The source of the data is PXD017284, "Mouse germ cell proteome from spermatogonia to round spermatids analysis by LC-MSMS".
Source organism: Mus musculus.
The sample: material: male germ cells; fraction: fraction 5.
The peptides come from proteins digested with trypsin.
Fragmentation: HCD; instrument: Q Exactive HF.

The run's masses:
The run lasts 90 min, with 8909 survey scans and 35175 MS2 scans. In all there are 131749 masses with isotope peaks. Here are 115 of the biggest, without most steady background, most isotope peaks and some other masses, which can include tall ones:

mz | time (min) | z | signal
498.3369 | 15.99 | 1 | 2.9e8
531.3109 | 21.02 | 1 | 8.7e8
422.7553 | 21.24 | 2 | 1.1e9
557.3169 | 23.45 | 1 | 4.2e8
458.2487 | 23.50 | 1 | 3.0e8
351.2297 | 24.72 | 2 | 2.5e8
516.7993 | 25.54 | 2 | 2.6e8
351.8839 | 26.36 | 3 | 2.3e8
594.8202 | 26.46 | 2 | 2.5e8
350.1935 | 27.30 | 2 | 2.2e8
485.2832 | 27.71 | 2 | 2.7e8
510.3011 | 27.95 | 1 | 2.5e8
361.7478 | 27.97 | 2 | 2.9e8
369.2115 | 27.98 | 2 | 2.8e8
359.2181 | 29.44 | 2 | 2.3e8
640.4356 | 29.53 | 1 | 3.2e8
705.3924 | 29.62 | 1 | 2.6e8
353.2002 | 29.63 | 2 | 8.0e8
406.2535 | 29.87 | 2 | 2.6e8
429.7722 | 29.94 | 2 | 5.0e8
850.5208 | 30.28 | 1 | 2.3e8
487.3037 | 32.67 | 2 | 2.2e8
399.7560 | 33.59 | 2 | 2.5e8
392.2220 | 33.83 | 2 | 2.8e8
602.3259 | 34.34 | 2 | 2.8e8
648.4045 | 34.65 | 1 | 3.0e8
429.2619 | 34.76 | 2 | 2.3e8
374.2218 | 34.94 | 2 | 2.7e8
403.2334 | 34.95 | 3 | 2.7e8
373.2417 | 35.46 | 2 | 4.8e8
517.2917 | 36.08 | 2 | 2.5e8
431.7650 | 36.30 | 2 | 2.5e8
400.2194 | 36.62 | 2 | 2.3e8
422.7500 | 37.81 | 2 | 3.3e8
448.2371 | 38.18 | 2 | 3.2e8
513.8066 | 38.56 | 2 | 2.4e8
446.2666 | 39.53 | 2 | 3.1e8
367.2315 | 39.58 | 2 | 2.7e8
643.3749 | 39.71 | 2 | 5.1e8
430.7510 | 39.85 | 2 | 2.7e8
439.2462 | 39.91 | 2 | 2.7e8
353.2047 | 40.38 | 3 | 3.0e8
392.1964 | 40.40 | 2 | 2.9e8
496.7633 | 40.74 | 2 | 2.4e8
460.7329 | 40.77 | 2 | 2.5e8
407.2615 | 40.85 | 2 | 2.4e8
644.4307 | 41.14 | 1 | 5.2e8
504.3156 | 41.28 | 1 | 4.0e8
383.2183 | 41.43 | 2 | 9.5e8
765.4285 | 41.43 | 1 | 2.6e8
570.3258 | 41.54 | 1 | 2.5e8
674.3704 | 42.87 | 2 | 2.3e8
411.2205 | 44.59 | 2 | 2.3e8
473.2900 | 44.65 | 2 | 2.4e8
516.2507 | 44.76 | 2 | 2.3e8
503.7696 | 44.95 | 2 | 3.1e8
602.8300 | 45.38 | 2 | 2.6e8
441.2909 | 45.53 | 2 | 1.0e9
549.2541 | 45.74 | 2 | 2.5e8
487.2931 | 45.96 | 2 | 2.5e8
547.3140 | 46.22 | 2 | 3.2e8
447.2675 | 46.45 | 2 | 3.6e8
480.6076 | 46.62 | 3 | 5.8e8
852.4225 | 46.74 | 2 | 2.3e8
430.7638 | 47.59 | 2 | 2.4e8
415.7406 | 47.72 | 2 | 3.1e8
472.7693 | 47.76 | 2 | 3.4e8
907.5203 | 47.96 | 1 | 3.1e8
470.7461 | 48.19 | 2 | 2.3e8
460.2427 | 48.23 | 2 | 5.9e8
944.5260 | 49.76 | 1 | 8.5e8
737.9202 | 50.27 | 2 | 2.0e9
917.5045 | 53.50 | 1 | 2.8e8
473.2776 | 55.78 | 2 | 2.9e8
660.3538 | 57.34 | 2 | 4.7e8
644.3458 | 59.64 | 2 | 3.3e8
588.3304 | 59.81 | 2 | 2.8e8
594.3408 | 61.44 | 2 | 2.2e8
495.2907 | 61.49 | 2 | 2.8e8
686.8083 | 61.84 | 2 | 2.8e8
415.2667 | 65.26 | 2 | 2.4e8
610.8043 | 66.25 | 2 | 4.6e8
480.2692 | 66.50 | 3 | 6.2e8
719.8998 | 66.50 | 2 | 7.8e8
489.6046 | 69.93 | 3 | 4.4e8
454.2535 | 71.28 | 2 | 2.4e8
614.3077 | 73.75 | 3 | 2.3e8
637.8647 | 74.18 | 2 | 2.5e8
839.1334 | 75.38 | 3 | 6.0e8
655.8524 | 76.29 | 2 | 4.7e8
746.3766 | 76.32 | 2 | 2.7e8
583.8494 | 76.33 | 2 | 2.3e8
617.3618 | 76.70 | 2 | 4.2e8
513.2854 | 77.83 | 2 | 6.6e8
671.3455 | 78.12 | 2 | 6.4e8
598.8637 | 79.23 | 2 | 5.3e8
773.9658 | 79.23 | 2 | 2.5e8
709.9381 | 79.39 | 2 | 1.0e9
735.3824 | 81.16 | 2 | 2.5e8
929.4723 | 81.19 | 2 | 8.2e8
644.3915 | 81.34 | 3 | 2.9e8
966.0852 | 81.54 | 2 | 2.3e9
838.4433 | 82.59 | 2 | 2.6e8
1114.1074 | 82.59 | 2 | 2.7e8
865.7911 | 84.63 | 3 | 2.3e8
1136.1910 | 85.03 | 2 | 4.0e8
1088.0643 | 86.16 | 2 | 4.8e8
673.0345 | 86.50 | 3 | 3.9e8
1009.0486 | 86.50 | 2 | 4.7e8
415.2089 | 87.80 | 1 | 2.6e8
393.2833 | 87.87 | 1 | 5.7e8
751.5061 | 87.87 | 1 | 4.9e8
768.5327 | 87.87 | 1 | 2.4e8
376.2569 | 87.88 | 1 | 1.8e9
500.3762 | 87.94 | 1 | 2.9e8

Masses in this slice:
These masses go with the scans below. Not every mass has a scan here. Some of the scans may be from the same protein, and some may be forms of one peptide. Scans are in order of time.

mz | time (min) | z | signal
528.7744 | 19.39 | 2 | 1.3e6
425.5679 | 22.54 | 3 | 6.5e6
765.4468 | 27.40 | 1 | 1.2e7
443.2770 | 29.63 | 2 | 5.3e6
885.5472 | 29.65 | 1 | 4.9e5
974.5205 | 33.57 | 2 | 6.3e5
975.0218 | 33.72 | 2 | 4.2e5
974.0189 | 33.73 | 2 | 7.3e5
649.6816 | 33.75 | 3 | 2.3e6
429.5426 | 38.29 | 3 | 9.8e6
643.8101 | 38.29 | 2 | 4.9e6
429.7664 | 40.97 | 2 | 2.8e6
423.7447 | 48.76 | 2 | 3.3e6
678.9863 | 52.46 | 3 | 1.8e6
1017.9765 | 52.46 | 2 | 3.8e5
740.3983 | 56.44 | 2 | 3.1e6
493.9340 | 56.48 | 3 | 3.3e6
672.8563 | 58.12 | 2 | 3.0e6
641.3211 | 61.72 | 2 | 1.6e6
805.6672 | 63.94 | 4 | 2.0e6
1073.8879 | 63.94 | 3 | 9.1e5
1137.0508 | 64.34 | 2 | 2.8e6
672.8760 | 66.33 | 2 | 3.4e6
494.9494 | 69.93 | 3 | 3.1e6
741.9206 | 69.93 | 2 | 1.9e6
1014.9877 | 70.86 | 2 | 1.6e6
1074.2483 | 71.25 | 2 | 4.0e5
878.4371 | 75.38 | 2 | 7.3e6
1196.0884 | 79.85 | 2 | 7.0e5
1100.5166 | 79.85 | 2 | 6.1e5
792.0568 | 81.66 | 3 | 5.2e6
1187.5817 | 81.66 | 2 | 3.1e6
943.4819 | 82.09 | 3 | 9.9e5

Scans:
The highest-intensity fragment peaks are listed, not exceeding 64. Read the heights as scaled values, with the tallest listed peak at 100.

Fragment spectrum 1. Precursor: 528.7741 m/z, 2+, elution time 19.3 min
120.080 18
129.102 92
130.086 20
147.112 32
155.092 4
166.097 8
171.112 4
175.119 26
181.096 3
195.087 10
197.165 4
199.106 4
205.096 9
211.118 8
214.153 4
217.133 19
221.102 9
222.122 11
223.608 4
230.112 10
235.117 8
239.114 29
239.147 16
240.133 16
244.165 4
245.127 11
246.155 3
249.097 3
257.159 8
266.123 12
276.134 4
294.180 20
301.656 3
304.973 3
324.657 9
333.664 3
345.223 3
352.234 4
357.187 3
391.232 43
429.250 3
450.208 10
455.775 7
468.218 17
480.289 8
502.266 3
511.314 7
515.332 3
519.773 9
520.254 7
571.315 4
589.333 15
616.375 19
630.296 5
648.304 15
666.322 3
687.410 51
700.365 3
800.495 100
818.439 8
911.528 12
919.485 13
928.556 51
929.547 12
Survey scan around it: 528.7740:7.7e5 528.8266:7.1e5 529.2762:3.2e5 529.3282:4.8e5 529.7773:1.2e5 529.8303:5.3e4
Match: HTTQPTPFK
Posterior probability: 99%
Protein: E3 SUMO-protein ligase RanBP2 (Ranbp2, Q9ERU9)
Peaks accounted for: 120.080 [F immonium] | 129.102 [y1-H2O] | 130.086 [y1-NH3] | 147.112 [y1] | 211.118 [a2] | 221.102 [b2-H2O] | 239.114 [b2] | 294.180 [y2] | 324.657 [b6-H2O²⁺] | 333.664 [b6²⁺] | 391.232 [y3] | 450.208 [b4-H2O] | 468.218 [b4] | 519.773 [p-H2O²⁺] | 571.315 [y5-H2O] | 589.333 [y5] | 648.304 [b6-H2O] | 666.322 [b6] | 700.365 [y6-NH3] | 818.439 [y7] | 919.485 [y8]

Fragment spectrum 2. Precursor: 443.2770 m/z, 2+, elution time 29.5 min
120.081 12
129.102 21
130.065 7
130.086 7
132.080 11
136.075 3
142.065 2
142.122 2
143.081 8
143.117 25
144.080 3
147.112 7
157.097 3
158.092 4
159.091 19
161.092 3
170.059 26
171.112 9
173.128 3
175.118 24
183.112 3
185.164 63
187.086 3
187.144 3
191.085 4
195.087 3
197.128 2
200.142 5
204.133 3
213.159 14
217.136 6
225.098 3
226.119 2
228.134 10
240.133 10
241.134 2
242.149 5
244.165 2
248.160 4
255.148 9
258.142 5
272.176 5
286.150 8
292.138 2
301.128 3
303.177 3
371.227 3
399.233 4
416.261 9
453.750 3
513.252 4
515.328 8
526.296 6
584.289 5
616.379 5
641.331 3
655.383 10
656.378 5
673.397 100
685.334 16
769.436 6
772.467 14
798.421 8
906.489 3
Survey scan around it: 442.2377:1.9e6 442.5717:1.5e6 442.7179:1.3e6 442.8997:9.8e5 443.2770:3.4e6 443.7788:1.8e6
Match: LVGTVIQR
Posterior probability: 99%
Protein: Nucleoside diphosphate kinase, mitochondrial (Nme4, Q9WV84)
Peaks accounted for: 129.102 [internal VG-CO] | 157.097 [internal VG] | 158.092 [y1-NH3] | 175.118 [y1] | 185.164 [a2] | 213.159 [b2] | 240.133 [internal VGT-H2O] | 258.142 [internal VGT] | 286.150 [y2-NH3] | 303.177 [y2] | 371.227 [b4] | 399.233 [y3-NH3] | 416.261 [y3] | 515.328 [y4] | 616.379 [y5] | 655.383 [y6-H2O] | 673.397 [y6] | 772.467 [y7]
Looks chimeric with: AVAGVMITASHNR/3 at m/z 442.90, with 171.112 [b2] | 242.149 [b3] | 513.252 [y4] | 584.289 [y5] | 685.334 [y6] | 798.421 [y7]

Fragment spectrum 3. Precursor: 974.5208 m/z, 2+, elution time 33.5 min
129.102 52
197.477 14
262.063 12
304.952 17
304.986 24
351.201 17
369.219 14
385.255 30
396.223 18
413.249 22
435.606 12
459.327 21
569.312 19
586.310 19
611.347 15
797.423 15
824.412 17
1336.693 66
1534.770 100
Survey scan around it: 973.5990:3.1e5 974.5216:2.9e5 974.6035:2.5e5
Match: KGNLPTPGSQAVVGGSQPPR selected as M+1
Posterior probability: 60%
Could also be: something else, probability 40%
Protein: E3 ubiquitin-protein ligase ZNF598 (Znf598, Q80YR4), if the peptide is right
Peaks accounted for: 369.219 [y3] | 385.255 [a4] | 396.223 [b4-NH3] | 413.249 [b4] | 611.347 [b6] | 797.423 [y8] | 1336.693 [y14] | 1534.770 [y16]

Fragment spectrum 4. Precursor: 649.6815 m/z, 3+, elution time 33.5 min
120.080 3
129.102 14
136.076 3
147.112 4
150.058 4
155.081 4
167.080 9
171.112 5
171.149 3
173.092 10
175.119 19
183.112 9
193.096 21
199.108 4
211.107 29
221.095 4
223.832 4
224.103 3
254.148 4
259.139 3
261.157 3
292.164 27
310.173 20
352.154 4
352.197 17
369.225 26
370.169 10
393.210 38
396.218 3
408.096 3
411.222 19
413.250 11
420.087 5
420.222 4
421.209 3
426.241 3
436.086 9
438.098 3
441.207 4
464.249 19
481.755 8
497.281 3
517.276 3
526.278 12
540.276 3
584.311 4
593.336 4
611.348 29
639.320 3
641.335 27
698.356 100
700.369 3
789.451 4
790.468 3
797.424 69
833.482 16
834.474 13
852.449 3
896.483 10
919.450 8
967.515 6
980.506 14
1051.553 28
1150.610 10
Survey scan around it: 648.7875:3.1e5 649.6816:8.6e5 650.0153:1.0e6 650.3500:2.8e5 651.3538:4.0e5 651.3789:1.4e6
Match: KGNLPTPGSQAVVGGSQPPR
Posterior probability: 99%
Protein: E3 ubiquitin-protein ligase ZNF598 (Znf598, Q80YR4)
Peaks accounted for: 155.081 [internal PG] | 171.112 [internal AV] | 175.119 [y1] | 199.108 [internal PT] | 352.197 [y3-NH3] | 369.225 [y3] | 370.169 [internal PGSQ] | 396.218 [b4-NH3] | 413.250 [b4] | 441.207 [internal PGSQA] | 481.755 [b10-H2O²⁺] | 497.281 [y4] | 517.276 [b11-H2O²⁺] | 526.278 [b11²⁺] | 540.276 [internal PGSQAV] | 584.311 [y5] | 593.336 [b6-H2O] | 611.348 [b6] | 641.335 [y6] | 698.356 [y7] | 797.424 [y8] | 852.449 [b9] | 896.483 [y9] | 967.515 [y10] | 980.506 [b10] | 1051.553 [b11] | 1150.610 [b12]

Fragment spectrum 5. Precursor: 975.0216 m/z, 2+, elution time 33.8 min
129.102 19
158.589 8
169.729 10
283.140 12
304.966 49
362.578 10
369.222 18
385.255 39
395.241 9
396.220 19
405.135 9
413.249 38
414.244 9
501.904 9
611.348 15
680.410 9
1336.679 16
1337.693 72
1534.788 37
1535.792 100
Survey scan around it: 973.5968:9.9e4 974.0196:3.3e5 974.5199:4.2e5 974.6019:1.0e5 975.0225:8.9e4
Match: KGNLPTPGSQAVVGGSQPPR selected as M+2
Posterior probability: 60%
Could also be: something else, probability 40%
Protein: E3 ubiquitin-protein ligase ZNF598 (Znf598, Q80YR4), if the peptide is right
Peaks accounted for: 283.140 [b3-NH3] | 369.222 [y3] | 385.255 [a4] | 395.241 [b4-H2O] | 396.220 [b4-NH3] | 413.249 [b4] | 611.348 [b6] | 1336.679 [y14] | 1337.693 [y14 iso1] | 1534.788 [y16] | 1535.792 [y16 iso1]

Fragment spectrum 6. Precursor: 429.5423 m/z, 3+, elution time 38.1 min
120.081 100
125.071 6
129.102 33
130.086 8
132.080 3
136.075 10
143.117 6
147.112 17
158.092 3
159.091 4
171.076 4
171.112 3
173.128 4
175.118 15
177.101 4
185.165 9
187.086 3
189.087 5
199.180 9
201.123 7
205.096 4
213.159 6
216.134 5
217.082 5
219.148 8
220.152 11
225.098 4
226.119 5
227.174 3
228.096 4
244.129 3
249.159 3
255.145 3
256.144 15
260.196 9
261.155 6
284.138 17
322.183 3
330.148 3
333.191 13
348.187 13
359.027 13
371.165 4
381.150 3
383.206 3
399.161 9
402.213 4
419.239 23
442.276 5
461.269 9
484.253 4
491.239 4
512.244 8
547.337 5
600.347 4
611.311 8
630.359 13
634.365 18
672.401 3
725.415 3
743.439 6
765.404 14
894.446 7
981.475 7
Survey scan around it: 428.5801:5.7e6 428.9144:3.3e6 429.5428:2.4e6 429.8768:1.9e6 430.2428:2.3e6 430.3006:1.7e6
Match: FGTSEMSKPFR
Posterior probability: 99%
Protein: E3 SUMO-protein ligase RanBP2 (Ranbp2, Q9ERU9)
Peaks accounted for: 120.081 [F immonium] | 158.092 [y1-NH3] | 175.118 [y1] | 177.101 [a2] | 187.086 [b2-H2O] | 205.096 [b2] | 322.183 [y2] | 383.206 [y6²⁺] | 402.213 [y3-NH3] | 419.239 [y3] | 491.239 [y8²⁺] | 547.337 [y4] | 634.365 [y5] | 765.404 [y6] | 894.446 [y7] | 981.475 [y8]
Looks chimeric with: SSSHIVLVISNK/3 at m/z 428.58, with 147.112 [y1] | 261.155 [y2] | 348.187 [y3] | 399.161 [b4] | 461.269 [y4] | 512.244 [b5] | 611.311 [b6]

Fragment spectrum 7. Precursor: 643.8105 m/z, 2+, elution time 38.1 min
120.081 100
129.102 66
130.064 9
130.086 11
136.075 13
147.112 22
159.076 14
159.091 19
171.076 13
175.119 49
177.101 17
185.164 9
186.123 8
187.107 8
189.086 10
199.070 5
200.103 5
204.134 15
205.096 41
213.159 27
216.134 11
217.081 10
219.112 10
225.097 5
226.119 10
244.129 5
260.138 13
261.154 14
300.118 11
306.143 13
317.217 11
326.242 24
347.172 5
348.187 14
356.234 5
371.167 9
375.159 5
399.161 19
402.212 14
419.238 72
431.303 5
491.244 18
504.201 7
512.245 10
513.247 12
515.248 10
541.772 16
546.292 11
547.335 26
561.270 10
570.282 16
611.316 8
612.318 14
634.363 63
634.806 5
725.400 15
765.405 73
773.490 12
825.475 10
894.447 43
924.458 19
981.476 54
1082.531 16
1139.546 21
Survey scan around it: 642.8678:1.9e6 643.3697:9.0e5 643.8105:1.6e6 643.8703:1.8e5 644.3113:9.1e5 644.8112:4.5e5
Same neutral mass as scan 6, in a different charge state and at about the same time. Recurring here: that scan's y1, y3, y4, y5, y6, y7, y8 and y8²⁺.
Match: FGTSEMSKPFR
Posterior probability: 99%
Protein: E3 SUMO-protein ligase RanBP2 (Ranbp2, Q9ERU9)
Peaks accounted for: 120.081 [F immonium] | 159.076 [internal GT] | 171.076 [internal TS-H2O] | 175.119 [y1] | 177.101 [a2] | 189.086 [internal TS] | 199.070 [internal SE-H2O] | 205.096 [b2] | 216.134 [internal SK] | 217.081 [internal SE] | 306.143 [b3] | 347.172 [internal MSK] | 402.212 [y3-NH3] | 419.238 [y3] | 491.244 [y8²⁺] | 504.201 [b5-H2O] | 541.772 [y9²⁺] | 547.335 [y4] | 561.270 [y10-H2O²⁺] | 570.282 [y10²⁺] | 634.363 [y5] | 634.806 [p-H2O²⁺] | 765.405 [y6] | 894.447 [y7] | 981.476 [y8] | 1082.531 [y9] | 1139.546 [y10]

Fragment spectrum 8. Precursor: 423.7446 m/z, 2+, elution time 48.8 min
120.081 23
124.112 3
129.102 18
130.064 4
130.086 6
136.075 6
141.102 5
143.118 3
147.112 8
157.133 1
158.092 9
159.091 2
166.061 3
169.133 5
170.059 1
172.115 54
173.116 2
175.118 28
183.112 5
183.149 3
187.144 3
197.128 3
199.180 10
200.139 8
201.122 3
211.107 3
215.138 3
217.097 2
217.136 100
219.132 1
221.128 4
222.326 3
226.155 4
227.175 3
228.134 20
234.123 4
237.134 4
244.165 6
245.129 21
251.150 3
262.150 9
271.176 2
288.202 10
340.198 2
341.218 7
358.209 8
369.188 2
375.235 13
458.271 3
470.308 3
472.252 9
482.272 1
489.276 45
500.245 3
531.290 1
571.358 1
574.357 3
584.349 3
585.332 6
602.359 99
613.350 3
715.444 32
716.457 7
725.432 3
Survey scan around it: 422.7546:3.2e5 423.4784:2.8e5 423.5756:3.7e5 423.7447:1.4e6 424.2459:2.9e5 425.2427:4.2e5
Match: MLLNLSR
Posterior probability: 99%
Protein: E3 SUMO-protein ligase RanBP2 (Ranbp2, Q9ERU9)
Peaks accounted for: 158.092 [y1-NH3] | 175.118 [y1] | 183.112 [internal LS-H2O] | 199.180 [internal LL-CO] | 200.139 [internal LN-CO] | 201.122 [internal LS] | 217.136 [a2] | 227.175 [internal LL] | 228.134 [internal LN] | 245.129 [b2] | 262.150 [y2] | 341.218 [internal LLN] | 358.209 [b3] | 375.235 [y3] | 472.252 [b4] | 489.276 [y4] | 584.349 [y5-H2O] | 585.332 [b5] | 602.359 [y5] | 715.444 [y6]

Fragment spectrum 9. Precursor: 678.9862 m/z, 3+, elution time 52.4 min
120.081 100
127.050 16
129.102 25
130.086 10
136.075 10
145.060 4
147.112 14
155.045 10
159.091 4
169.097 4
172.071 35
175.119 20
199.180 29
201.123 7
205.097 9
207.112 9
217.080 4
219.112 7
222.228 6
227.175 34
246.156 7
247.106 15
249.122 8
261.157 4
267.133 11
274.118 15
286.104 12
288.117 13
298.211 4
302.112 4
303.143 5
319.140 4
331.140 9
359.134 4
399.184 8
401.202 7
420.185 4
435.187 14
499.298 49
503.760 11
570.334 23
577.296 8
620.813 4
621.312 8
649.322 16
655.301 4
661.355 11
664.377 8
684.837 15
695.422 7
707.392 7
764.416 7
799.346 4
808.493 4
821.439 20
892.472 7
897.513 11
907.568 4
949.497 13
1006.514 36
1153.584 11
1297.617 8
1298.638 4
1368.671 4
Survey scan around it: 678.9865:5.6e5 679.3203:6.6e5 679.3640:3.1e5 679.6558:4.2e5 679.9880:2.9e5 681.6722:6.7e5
Match: GNFGGSFAGSFGGAGGHAPGVAR
Posterior probability: 99%
Protein: Heterogeneous nuclear ribonucleoprotein M (Hnrnpm, Q9D0E1)
Peaks accounted for: 120.081 [F immonium] | 127.050 [internal GS-H2O] | 145.060 [internal GS] | 155.045 [b2-NH3] | 169.097 [internal AP] | 172.071 [b2] | 175.119 [y1] | 205.097 [internal FG] | 219.112 [internal FA] | 246.156 [y2] | 302.112 [b3-NH3] | 319.140 [b3] | 359.134 [b4-NH3] | 499.298 [y5] | 503.760 [y12²⁺] | 570.334 [y6] | 577.296 [y13²⁺] | 620.813 [y14²⁺] | 649.322 [y15²⁺] | 684.837 [y16²⁺] | 707.392 [y7] | 764.416 [y8] | 821.439 [y9] | 892.472 [y10] | 949.497 [y11] | 1006.514 [y12] | 1153.584 [y13] | 1368.671 [y16]

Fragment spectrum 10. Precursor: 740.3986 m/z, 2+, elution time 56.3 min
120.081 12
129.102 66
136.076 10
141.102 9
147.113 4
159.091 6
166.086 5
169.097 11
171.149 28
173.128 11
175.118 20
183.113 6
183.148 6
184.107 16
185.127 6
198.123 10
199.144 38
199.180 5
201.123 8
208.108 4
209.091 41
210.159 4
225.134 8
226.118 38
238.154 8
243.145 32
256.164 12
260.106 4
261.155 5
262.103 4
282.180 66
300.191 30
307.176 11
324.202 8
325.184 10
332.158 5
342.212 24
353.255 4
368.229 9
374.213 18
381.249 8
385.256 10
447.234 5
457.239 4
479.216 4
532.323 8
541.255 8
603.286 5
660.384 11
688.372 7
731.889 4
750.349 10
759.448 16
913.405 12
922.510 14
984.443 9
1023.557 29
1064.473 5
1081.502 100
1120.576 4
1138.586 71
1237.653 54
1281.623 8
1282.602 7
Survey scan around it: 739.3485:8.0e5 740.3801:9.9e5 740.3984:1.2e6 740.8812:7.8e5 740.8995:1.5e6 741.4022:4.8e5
Match: NKVDTYVQFPLR
Posterior probability: 99%
Protein: Ubiquitin carboxyl-terminal hydrolase 3 (Usp3, Q91W36)
Peaks accounted for: 120.081 [F immonium] | 136.076 [Y immonium] | 175.118 [y1] | 225.134 [b2-H2O] | 226.118 [b2-NH3] | 243.145 [b2] | 324.202 [b3-H2O] | 325.184 [b3-NH3] | 342.212 [b3] | 368.229 [y3-NH3] | 385.256 [y3] | 457.239 [b4] | 532.323 [y4] | 541.255 [b5-NH3] | 660.384 [y5] | 731.889 [p-NH3²⁺] | 759.448 [y6] | 922.510 [y7] | 1023.557 [y8] | 1120.576 [y9-H2O] | 1138.586 [y9] | 1237.653 [y10]

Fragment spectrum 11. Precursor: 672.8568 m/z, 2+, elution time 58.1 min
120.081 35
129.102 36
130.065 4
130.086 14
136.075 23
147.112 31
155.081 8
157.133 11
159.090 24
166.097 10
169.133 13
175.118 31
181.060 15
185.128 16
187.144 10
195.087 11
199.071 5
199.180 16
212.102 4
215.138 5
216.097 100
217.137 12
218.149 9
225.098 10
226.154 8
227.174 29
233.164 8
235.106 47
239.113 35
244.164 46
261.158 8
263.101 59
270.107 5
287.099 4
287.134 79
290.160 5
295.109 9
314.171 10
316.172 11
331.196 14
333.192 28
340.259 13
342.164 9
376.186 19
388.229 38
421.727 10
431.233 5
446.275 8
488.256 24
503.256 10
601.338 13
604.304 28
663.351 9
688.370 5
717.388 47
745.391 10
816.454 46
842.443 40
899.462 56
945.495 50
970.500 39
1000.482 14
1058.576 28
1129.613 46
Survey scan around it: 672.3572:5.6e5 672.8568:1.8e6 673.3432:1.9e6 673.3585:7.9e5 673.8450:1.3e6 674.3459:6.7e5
Match: SQALEVLTDAAAR
Posterior probability: 99%
Protein: DnaJ homolog subfamily C member 17 (Dnajc17, Q91WT4)
Peaks accounted for: 175.118 [y1] | 199.071 [b2-NH3] | 216.097 [b2] | 270.107 [b3-NH3] | 287.134 [b3] | 314.171 [internal ALE] | 388.229 [y4] | 503.256 [y5] | 604.304 [y6] | 717.388 [y7] | 816.454 [y8] | 945.495 [y9] | 1058.576 [y10] | 1129.613 [y11]

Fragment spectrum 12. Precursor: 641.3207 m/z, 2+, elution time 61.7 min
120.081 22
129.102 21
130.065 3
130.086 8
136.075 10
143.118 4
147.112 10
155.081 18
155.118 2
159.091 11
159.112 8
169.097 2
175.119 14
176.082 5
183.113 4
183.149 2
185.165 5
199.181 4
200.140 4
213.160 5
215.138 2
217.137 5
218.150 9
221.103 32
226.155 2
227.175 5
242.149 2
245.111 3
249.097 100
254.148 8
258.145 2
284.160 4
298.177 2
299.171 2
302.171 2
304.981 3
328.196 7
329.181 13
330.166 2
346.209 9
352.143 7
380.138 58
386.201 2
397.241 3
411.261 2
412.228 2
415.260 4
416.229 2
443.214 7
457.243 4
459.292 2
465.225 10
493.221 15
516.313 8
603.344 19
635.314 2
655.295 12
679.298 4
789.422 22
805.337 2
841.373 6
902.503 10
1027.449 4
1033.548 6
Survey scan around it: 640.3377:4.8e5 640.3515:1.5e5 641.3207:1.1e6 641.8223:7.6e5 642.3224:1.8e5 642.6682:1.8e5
Match: [-17.0265]-QHMLWSGIQAK
Posterior probability: 99%
Protein: DNA-directed RNA polymerase III subunit RPC5 (Polr3e, Q9CZT4)
Peaks accounted for: 129.102 [y1-H2O] | 130.086 [y1-NH3] | 147.112 [y1] | 159.091 [W immonium] | 200.140 [y2-H2O] | 218.150 [y2] | 221.103 [a2] | 242.149 [internal IQ] | 249.097 [b2] | 258.145 [internal SGI] | 299.171 [internal GIQ] | 328.196 [y3-H2O] | 329.181 [y3-NH3] | 346.209 [y3] | 352.143 [a3] | 380.138 [b3] | 386.201 [internal SGIQ] | 459.292 [y4] | 465.225 [a4] | 493.221 [b4] | 516.313 [y5] | 603.344 [y6] | 679.298 [b5] | 789.422 [y7] | 805.337 [b7-H2O] | 902.503 [y8] | 1033.548 [y9]

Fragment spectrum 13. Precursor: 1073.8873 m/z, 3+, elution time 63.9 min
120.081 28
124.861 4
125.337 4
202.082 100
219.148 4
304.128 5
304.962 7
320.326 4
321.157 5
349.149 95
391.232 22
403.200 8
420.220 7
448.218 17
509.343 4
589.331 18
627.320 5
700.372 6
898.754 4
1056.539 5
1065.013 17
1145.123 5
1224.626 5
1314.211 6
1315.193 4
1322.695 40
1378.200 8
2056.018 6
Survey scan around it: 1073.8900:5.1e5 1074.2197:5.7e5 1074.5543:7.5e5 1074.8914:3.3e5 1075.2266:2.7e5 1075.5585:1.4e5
Match: SNFVQPMQGEVIRPPLTTPAHTTQPTPFK
Posterior probability: 90%
Protein: E3 SUMO-protein ligase RanBP2 (Ranbp2, Q9ERU9)
Peaks accounted for: 120.081 [F immonium] | 202.082 [b2] | 321.157 [a3] | 349.149 [b3] | 391.232 [y3] | 420.220 [a4] | 448.218 [b4] | 589.331 [y5] | 1056.539 [y9] | 1224.626 [y11] | 1322.695 [y24²⁺] | 1378.200 [y25-NH3²⁺]

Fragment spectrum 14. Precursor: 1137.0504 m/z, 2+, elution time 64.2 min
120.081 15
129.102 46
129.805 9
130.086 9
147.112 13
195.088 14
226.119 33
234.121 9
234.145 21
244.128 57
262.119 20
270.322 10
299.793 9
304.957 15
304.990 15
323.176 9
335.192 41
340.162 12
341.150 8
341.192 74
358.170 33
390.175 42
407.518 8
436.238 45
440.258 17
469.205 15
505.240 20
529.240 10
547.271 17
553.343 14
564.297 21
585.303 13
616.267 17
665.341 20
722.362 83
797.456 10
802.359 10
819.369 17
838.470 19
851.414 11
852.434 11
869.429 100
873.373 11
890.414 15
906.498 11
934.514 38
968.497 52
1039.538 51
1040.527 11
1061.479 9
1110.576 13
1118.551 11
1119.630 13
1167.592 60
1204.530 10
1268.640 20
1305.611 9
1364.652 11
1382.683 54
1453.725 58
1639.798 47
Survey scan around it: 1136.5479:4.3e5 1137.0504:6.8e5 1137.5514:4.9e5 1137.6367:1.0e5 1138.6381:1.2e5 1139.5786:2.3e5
Match: DKNFQWANTGAAVFGTQTTSK selected as M+1
Posterior probability: 99%
Protein: E3 SUMO-protein ligase RanBP2 (Ranbp2, Q9ERU9)
Peaks accounted for: 120.081 [F immonium] | 129.102 [y1-H2O] | 130.086 [y1-NH3] | 147.112 [y1] | 226.119 [b2-H2O] | 234.121 [internal NF-CO] | 234.145 [y2] | 244.128 [b2] | 262.119 [internal NF] | 335.192 [y3] | 340.162 [b3-H2O] | 341.150 [b3-NH3] | 358.170 [b3] | 390.175 [internal NFQ] | 436.238 [y4] | 505.240 [b4] | 547.271 [y5-NH3] | 564.297 [y5] | 616.267 [b5-NH3] | 665.341 [y6] | 722.362 [y7] | 802.359 [b6-NH3] | 819.369 [b6] | 851.414 [y8-H2O] | 869.429 [y8] | 873.373 [b7-NH3] | 890.414 [b7] | 968.497 [y9] | 1039.538 [y10] | 1110.576 [y11] | 1167.592 [y12] | 1268.640 [y13] | 1382.683 [y14] | 1453.725 [y15] | 1639.798 [y16]

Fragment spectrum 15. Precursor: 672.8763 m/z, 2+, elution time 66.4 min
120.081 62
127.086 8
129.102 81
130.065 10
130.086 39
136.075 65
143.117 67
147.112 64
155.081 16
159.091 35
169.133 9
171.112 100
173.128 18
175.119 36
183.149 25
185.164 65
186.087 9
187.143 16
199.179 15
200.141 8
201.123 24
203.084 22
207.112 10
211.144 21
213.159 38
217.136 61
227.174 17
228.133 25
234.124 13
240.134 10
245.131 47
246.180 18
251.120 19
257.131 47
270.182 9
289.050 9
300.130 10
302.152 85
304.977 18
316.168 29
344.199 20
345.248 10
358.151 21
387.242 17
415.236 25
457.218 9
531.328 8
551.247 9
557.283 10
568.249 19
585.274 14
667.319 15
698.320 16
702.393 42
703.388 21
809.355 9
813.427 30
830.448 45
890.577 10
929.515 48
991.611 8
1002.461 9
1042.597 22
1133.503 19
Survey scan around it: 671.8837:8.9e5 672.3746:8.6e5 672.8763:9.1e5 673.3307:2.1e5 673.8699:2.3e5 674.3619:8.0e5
Match: VAMLVQGNWVVK selected as M+1
Posterior probability: 99%
Protein: DNA-directed RNA polymerase III subunit RPC5 (Polr3e, Q9CZT4)
Peaks accounted for: 129.102 [y1-H2O] | 130.086 [y1-NH3] | 143.117 [a2] | 147.112 [y1] | 159.091 [W immonium] | 171.112 [b2] | 246.180 [y2] | 300.130 [internal QGN] | 302.152 [b3] | 316.168 [internal AML] | 344.199 [internal MLV] | 345.248 [y3] | 358.151 [internal GNW] | 387.242 [a4] | 415.236 [b4] | 457.218 [internal GNWV] | 531.328 [y4] | 702.393 [y6] | 813.427 [b8] | 830.448 [y7] | 929.515 [y8] | 1042.597 [y9]

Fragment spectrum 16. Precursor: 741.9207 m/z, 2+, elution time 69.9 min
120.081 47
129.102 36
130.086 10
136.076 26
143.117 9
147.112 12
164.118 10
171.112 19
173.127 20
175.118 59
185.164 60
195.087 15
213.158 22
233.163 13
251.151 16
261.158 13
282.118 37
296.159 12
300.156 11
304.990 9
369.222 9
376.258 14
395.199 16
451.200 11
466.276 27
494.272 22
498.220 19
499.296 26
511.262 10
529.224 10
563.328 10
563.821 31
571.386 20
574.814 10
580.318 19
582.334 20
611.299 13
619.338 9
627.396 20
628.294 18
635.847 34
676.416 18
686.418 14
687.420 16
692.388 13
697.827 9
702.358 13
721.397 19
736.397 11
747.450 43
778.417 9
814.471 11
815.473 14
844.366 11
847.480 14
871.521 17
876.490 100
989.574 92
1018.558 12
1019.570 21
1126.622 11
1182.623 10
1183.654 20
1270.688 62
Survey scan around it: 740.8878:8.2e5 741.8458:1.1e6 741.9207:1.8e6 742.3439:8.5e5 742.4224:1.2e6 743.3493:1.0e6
Match: VISGHLEALQFLR
Posterior probability: 99%
Protein: Malonyl-CoA-acyl carrier protein transacylase, mitochondrial (Mcat, Q8R3F5)
Peaks accounted for: 120.081 [F immonium] | 175.118 [y1] | 185.164 [a2] | 195.087 [internal GH] | 213.158 [b2] | 233.163 [internal FL-CO] | 251.151 [internal HL] | 261.158 [internal FL] | 282.118 [internal SGH] | 395.199 [internal ISGH] | 466.276 [a5] | 494.272 [b5] | 563.328 [y4] | 563.821 [y9²⁺] | 635.847 [y11²⁺] | 676.416 [y5] | 692.388 [y12²⁺] | 736.397 [b7] | 747.450 [y6] | 876.490 [y7] | 989.574 [y8] | 1183.654 [y10] | 1270.688 [y11]

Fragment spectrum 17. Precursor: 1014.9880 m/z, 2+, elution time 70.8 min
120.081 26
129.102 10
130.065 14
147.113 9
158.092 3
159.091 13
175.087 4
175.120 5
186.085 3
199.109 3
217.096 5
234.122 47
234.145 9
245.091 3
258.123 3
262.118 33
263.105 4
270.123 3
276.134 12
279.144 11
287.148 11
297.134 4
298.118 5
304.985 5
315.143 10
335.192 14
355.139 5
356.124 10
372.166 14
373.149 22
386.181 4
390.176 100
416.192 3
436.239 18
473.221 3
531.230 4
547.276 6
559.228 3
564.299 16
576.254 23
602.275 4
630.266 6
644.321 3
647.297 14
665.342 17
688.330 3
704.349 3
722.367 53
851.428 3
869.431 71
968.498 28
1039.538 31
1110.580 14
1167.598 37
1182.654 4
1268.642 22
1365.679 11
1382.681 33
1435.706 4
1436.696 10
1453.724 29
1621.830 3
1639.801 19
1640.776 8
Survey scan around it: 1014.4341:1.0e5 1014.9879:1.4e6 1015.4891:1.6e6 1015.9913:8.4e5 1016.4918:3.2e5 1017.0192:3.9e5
Match: NFQWANTGAAVFGTQTTSK
Posterior probability: 99%
Protein: E3 SUMO-protein ligase RanBP2 (Ranbp2, Q9ERU9)
Peaks accounted for: 120.081 [F immonium] | 129.102 [y1-H2O] | 147.113 [y1] | 158.092 [internal AN-CO] | 159.091 [W immonium] | 186.085 [internal AN] | 234.122 [a2] | 234.145 [y2] | 245.091 [b2-NH3] | 258.123 [internal WA] | 262.118 [b2] | 276.134 [internal FQ] | 287.148 [internal QW-CO] | 315.143 [internal QW] | 335.192 [y3] | 372.166 [b3-H2O] | 373.149 [b3-NH3] | 386.181 [internal QWA] | 390.176 [b3] | 436.239 [y4] | 547.276 [y5-NH3] | 559.228 [b4-NH3] | 564.299 [y5] | 576.254 [b4] | 630.266 [b5-NH3] | 647.297 [b5] | 665.342 [y6] | 704.349 [y7-H2O] | 722.367 [y7] | 851.428 [y8-H2O] | 869.431 [y8] | 968.498 [y9] | 1039.538 [y10] | 1110.580 [y11] | 1167.598 [y12] | 1268.642 [y13] | 1382.681 [y14] | 1435.706 [y15-H2O] | 1436.696 [y15-NH3] | 1453.724 [y15] | 1639.801 [y16]

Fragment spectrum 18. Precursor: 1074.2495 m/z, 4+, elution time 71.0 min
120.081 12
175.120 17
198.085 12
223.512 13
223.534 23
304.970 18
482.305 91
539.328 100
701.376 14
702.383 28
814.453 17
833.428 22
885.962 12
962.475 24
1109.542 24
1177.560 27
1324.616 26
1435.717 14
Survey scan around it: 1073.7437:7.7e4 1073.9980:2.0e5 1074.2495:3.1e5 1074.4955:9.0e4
Match: LPPQQHIYAYSQQMHTPPVQSSSAC[+57.0215]MFSQEMYGPPLR selected as M+2
Posterior probability: 90%
Protein: E3 SUMO-protein ligase RanBP2 (Ranbp2, Q9ERU9)
Peaks accounted for: 120.081 [F immonium] | 175.120 [y1] | 482.305 [y4] | 539.328 [y5] | 701.376 [b6] | 702.383 [y6] | 814.453 [b7] | 833.428 [y7] | 962.475 [y8] | 1177.560 [y10] | 1324.616 [y11]

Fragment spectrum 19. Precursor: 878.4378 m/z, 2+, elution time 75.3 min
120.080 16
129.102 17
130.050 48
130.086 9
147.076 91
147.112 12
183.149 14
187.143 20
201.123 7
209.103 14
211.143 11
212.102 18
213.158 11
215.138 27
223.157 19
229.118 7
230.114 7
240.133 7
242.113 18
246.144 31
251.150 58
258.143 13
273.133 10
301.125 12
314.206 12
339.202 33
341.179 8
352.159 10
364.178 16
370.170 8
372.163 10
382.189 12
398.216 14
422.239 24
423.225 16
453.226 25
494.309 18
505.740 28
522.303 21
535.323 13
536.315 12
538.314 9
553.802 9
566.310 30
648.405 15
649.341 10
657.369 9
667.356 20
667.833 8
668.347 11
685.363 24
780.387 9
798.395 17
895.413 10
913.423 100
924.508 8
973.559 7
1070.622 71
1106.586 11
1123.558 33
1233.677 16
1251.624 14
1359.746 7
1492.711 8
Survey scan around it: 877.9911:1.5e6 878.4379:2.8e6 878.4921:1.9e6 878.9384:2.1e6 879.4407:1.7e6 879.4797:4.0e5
Match: HLMALTMDPLQTASVQ
Posterior probability: 99%
Protein: Adenylosuccinate lyase (Adsl, P54822)
Peaks accounted for: 130.050 [y1-NH3] | 147.076 [y1] | 183.149 [internal PL-CO] | 187.143 [internal LT-CO] | 211.143 [internal PL] | 212.102 [internal QT-H2O] | 215.138 [internal LT] | 223.157 [a2] | 229.118 [y2-NH3] | 230.114 [internal QT] | 240.133 [internal ASV-H2O] | 246.144 [y2] | 251.150 [b2] | 258.143 [internal ASV] | 339.202 [internal PLQ] | 364.178 [b3-H2O] | 382.189 [b3] | 453.226 [b4] | 505.740 [b9²⁺] | 538.314 [a5] | 566.310 [b5] | 649.341 [b6-H2O] | 667.356 [b6] | 667.833 [b12-H2O²⁺] | 780.387 [b7-H2O] | 798.395 [b7] | 895.413 [b8-H2O] | 913.423 [b8] | 1123.558 [b10] | 1251.624 [b11] | 1492.711 [b14-H2O]

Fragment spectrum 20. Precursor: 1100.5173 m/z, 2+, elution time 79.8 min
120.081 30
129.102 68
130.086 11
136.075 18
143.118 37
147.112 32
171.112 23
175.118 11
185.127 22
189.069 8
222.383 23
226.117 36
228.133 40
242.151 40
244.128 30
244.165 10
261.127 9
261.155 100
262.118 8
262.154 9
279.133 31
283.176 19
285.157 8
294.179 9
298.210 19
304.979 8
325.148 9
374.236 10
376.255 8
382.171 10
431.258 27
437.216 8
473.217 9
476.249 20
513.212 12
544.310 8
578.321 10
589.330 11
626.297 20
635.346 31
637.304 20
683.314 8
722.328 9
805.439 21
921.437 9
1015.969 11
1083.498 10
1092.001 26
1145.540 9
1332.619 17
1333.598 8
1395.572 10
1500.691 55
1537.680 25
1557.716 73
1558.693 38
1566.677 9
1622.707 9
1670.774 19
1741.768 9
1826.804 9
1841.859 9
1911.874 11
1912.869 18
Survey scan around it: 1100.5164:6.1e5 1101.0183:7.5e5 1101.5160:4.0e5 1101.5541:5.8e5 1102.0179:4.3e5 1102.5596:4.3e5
Match: GIGMGNLGPAGMGMEGIGFGINK + a sodium ion in place of a proton (+21.982 Da) (site open)
Posterior probability: 90%
Protein: Heterogeneous nuclear ribonucleoprotein M (Hnrnpm, Q9D0E1)
Peaks accounted for: 120.081 [F immonium] | 129.102 [y1-H2O] | 130.086 [y1-NH3] | 143.118 [a2] | 147.112 [y1] | 171.112 [b2] | 189.069 [internal GM] | 226.117 [internal GPA] | 228.133 [b3] | 244.128 [y2-NH3] | 261.155 [y2] | 262.118 [internal GFG] | 285.157 [internal GNL] | 374.236 [y3] | 431.258 [y4] | 513.212 [b6-NH3] | 578.321 [y5] | 626.297 [b7-NH3] | 635.346 [y6] | 683.314 [b8-NH3] | 921.437 [y19²⁺] | 1092.001 [p-NH3²⁺] | 1332.619 [y13] | 1395.572 [b15] | 1500.691 [y15] | 1557.716 [y16] | 1622.707 [b18] | 1670.774 [y17] | 1826.804 [b20] | 1841.859 [y19]

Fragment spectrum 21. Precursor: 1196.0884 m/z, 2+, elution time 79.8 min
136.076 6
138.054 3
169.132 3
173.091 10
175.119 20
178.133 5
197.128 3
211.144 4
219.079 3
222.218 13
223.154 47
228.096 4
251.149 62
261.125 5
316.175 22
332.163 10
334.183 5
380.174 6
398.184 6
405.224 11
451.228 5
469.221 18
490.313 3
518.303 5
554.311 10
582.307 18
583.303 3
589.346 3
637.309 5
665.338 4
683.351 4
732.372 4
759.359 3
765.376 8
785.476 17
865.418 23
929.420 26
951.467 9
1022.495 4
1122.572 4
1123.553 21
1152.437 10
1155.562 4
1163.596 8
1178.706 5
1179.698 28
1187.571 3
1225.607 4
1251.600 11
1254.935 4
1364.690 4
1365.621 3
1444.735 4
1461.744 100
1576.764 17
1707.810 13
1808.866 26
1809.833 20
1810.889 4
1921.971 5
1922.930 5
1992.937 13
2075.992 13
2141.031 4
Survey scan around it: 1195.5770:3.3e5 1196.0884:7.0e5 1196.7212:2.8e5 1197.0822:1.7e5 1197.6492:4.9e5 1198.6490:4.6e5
Match: HLM[+15.9949]ALTMDPLQTASVQWFER selected as M+1
Posterior probability: 90%
Protein: Adenylosuccinate lyase (Adsl, P54822)
Peaks accounted for: 173.091 [internal TA] | 175.119 [y1] | 211.144 [internal PL] | 219.079 [internal M[+15.9949]A] | 223.154 [a2] | 251.149 [b2] | 261.125 [internal LM[+15.9949]] | 332.163 [internal LM[+15.9949]A] | 334.183 [b3-CH4SO] | 380.174 [b3-H2O] | 398.184 [b3] | 405.224 [b4-CH4SO] | 451.228 [y3] | 469.221 [b4] | 518.303 [b5-CH4SO] | 554.311 [a5] | 582.307 [b5] | 637.309 [y4] | 665.338 [b6-H2O] | 683.351 [b6] | 865.418 [b8-CH4SO] | 929.420 [b8] | 951.467 [y7] | 1022.495 [y8] | 1123.553 [y9] | 1251.600 [y10] | 1364.690 [y11] | 1461.744 [y12] | 1576.764 [y13] | 1707.810 [y14] | 1808.866 [y15] | 1922.930 [b17-NH3]

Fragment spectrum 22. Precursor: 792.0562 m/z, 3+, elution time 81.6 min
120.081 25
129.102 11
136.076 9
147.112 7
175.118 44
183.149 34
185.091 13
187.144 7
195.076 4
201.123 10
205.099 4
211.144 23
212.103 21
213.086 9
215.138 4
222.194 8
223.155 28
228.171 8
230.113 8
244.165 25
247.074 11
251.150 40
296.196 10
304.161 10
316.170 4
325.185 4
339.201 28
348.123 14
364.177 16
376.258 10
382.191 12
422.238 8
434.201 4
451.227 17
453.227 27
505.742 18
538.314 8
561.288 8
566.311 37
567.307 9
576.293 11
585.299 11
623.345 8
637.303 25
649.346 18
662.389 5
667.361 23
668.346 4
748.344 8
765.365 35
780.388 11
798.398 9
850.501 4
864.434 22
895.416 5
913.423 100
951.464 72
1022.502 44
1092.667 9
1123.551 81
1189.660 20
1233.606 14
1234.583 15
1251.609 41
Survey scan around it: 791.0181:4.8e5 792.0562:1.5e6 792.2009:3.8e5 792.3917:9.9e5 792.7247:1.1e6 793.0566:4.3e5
Relative to scan 19, this peptide measures about 618.29 Da heavier. The peaks in common include scan 19's b4, b5, b6, b7, b8, b9²⁺, b10 and b11. Moved by the same mass: that scan's y1 to 765.365 (y5 here), y2 to 864.434 (y6 here).
Match: HLMALTMDPLQTASVQWFER
Posterior probability: 99%
Protein: Adenylosuccinate lyase (Adsl, P54822)
Peaks accounted for: 120.081 [F immonium] | 175.118 [y1] | 183.149 [internal PL-CO] | 185.091 [internal DP-CO] | 187.144 [internal LT-CO] | 211.144 [internal PL] | 212.103 [internal QT-H2O] | 213.086 [internal DP] | 215.138 [internal LT] | 223.155 [a2] | 230.113 [internal QT] | 247.074 [internal MD] | 251.150 [b2] | 304.161 [y2] | 316.170 [internal LMA] | 339.201 [internal PLQ] | 348.123 [internal TMD] | 364.177 [b3-H2O] | 382.191 [b3] | 434.201 [y3-NH3] | 451.227 [y3] | 453.227 [b4] | 505.742 [b9²⁺] | 538.314 [a5] | 566.311 [b5] | 637.303 [y4] | 649.346 [b6-H2O] | 667.361 [b6] | 748.344 [y5-NH3] | 765.365 [y5] | 780.388 [b7-H2O] | 798.398 [b7] | 864.434 [y6] | 895.416 [b8-H2O] | 913.423 [b8] | 951.464 [y7] | 1022.502 [y8] | 1123.551 [b10] | 1233.606 [b11-H2O] | 1234.583 [b11-NH3] | 1251.609 [b11]

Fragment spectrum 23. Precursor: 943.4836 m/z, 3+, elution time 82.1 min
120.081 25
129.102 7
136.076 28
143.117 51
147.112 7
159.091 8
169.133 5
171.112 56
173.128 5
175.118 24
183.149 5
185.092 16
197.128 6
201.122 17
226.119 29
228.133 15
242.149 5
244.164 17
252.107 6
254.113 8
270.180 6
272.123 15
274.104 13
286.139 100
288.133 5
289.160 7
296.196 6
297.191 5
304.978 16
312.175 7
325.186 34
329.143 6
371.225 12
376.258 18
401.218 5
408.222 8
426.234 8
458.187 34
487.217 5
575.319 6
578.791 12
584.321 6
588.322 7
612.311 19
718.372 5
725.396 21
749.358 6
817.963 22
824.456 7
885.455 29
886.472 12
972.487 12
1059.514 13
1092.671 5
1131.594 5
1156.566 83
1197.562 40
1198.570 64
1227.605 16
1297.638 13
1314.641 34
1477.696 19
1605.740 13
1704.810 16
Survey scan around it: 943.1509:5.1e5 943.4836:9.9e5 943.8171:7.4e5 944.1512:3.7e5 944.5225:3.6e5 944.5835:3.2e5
Match: GLDLPQVTWIVQYSAPSSPAEYIHR selected as M+1
Posterior probability: 99%
Protein: ATP-dependent DNA helicase DDX31 (Ddx31, Q6NZQ2)
Peaks accounted for: 136.076 [Y immonium] | 143.117 [a2] | 159.091 [W immonium] | 171.112 [b2] | 173.128 [internal VT-CO] | 175.118 [y1] | 185.092 [internal PS] | 201.122 [internal VT] | 226.119 [internal PQ] | 228.133 [internal QV] | 254.113 [internal PSS-H2O] | 272.123 [internal PSS] | 286.139 [b3] | 288.133 [internal TW] | 312.175 [y2] | 325.186 [internal PQV] | 401.218 [internal TWI] | 426.234 [internal PQVT] | 578.791 [y10²⁺] | 588.322 [y4] | 612.311 [internal PQVTW] | 725.396 [internal PQVTWI] | 824.456 [b8] | 885.455 [y7] | 972.487 [y8] | 1059.514 [y9] | 1156.566 [y10] | 1227.605 [y11] | 1314.641 [y12] | 1477.696 [y13] | 1605.740 [y14] | 1704.810 [y15]

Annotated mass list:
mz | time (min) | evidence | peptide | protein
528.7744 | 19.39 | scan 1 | HTTQPTPFK | Ranbp2
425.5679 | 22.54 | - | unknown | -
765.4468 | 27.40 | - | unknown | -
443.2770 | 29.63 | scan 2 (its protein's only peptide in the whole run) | LVGTVIQR | Nme4 (rests on one peptide)
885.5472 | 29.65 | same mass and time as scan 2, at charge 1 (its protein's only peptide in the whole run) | LVGTVIQR | Nme4 (rests on one peptide)
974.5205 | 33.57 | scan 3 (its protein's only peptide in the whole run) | KGNLPTPGSQAVVGGSQPPR selected as M+1 (uncertain) | Znf598, if the peptide is right (rests on one peptide)
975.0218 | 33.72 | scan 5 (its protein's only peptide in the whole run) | KGNLPTPGSQAVVGGSQPPR selected as M+2 (uncertain) | Znf598, if the peptide is right (rests on one peptide)
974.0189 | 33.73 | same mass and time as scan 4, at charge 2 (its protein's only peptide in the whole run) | KGNLPTPGSQAVVGGSQPPR | Znf598 (rests on one peptide)
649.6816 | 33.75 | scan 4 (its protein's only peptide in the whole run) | KGNLPTPGSQAVVGGSQPPR | Znf598 (rests on one peptide)
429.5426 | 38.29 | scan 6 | FGTSEMSKPFR | Ranbp2
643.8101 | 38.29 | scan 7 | FGTSEMSKPFR | Ranbp2
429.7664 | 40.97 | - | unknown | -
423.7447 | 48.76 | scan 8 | MLLNLSR | Ranbp2
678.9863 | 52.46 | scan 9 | GNFGGSFAGSFGGAGGHAPGVAR | Hnrnpm
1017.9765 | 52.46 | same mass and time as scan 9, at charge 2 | GNFGGSFAGSFGGAGGHAPGVAR | Hnrnpm
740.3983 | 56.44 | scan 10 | NKVDTYVQFPLR | Usp3
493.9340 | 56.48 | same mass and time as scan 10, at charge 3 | NKVDTYVQFPLR | Usp3
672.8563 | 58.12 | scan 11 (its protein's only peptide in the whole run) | SQALEVLTDAAAR | Dnajc17 (rests on one peptide)
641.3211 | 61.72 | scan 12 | [-17.0265]-QHMLWSGIQAK | Polr3e
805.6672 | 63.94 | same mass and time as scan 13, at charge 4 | SNFVQPMQGEVIRPPLTTPAHTTQPTPFK | Ranbp2
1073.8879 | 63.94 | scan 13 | SNFVQPMQGEVIRPPLTTPAHTTQPTPFK | Ranbp2
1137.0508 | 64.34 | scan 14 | DKNFQWANTGAAVFGTQTTSK selected as M+1 | Ranbp2
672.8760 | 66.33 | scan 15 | VAMLVQGNWVVK selected as M+1 | Polr3e
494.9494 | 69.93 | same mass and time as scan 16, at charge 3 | VISGHLEALQFLR | Mcat
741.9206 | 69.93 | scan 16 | VISGHLEALQFLR | Mcat
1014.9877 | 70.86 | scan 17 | NFQWANTGAAVFGTQTTSK | Ranbp2
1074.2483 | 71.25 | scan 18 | LPPQQHIYAYSQQMHTPPVQSSSAC[+57.0215]MFSQEMYGPPLR selected as M+2 | Ranbp2
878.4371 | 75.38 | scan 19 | HLMALTMDPLQTASVQ | Adsl
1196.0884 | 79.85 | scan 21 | HLM[+15.9949]ALTMDPLQTASVQWFER selected as M+1 | Adsl
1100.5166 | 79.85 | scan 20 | GIGMGNLGPAGMGMEGIGFGINK with a sodium ion in place of a proton (+21.982 Da) (unlocalised) | Hnrnpm
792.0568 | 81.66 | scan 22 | HLMALTMDPLQTASVQWFER | Adsl
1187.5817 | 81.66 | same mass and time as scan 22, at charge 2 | HLMALTMDPLQTASVQWFER | Adsl
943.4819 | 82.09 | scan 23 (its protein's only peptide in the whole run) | GLDLPQVTWIVQYSAPSSPAEYIHR selected as M+1 | Ddx31 (rests on one peptide)

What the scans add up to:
- Scans 1, 6, 7, 8, 13, 14, 17 and 18: 7 peptides of E3 SUMO-protein ligase RanBP2 (Ranbp2, Q9ERU9). These scans cover residues 357-363, 908-944, 1003-1031, 1538-1548 and 2701-2721 of its 3053 residues.
- Scans 9 and 20: 2 peptides of Heterogeneous nuclear ribonucleoprotein M (Hnrnpm, Q9D0E1). These scans cover residues 322-344 and 627-649 of its 729 residues.
- Scans 12 and 15: 2 peptides of DNA-directed RNA polymerase III subunit RPC5 (Polr3e, Q9CZT4). These scans cover residues 317-328 and 419-429 of its 710 residues.
- Scans 19, 21 and 22: 2 peptides of Adenylosuccinate lyase (Adsl, P54822). These scans cover residues 310-329 of its 484 residues.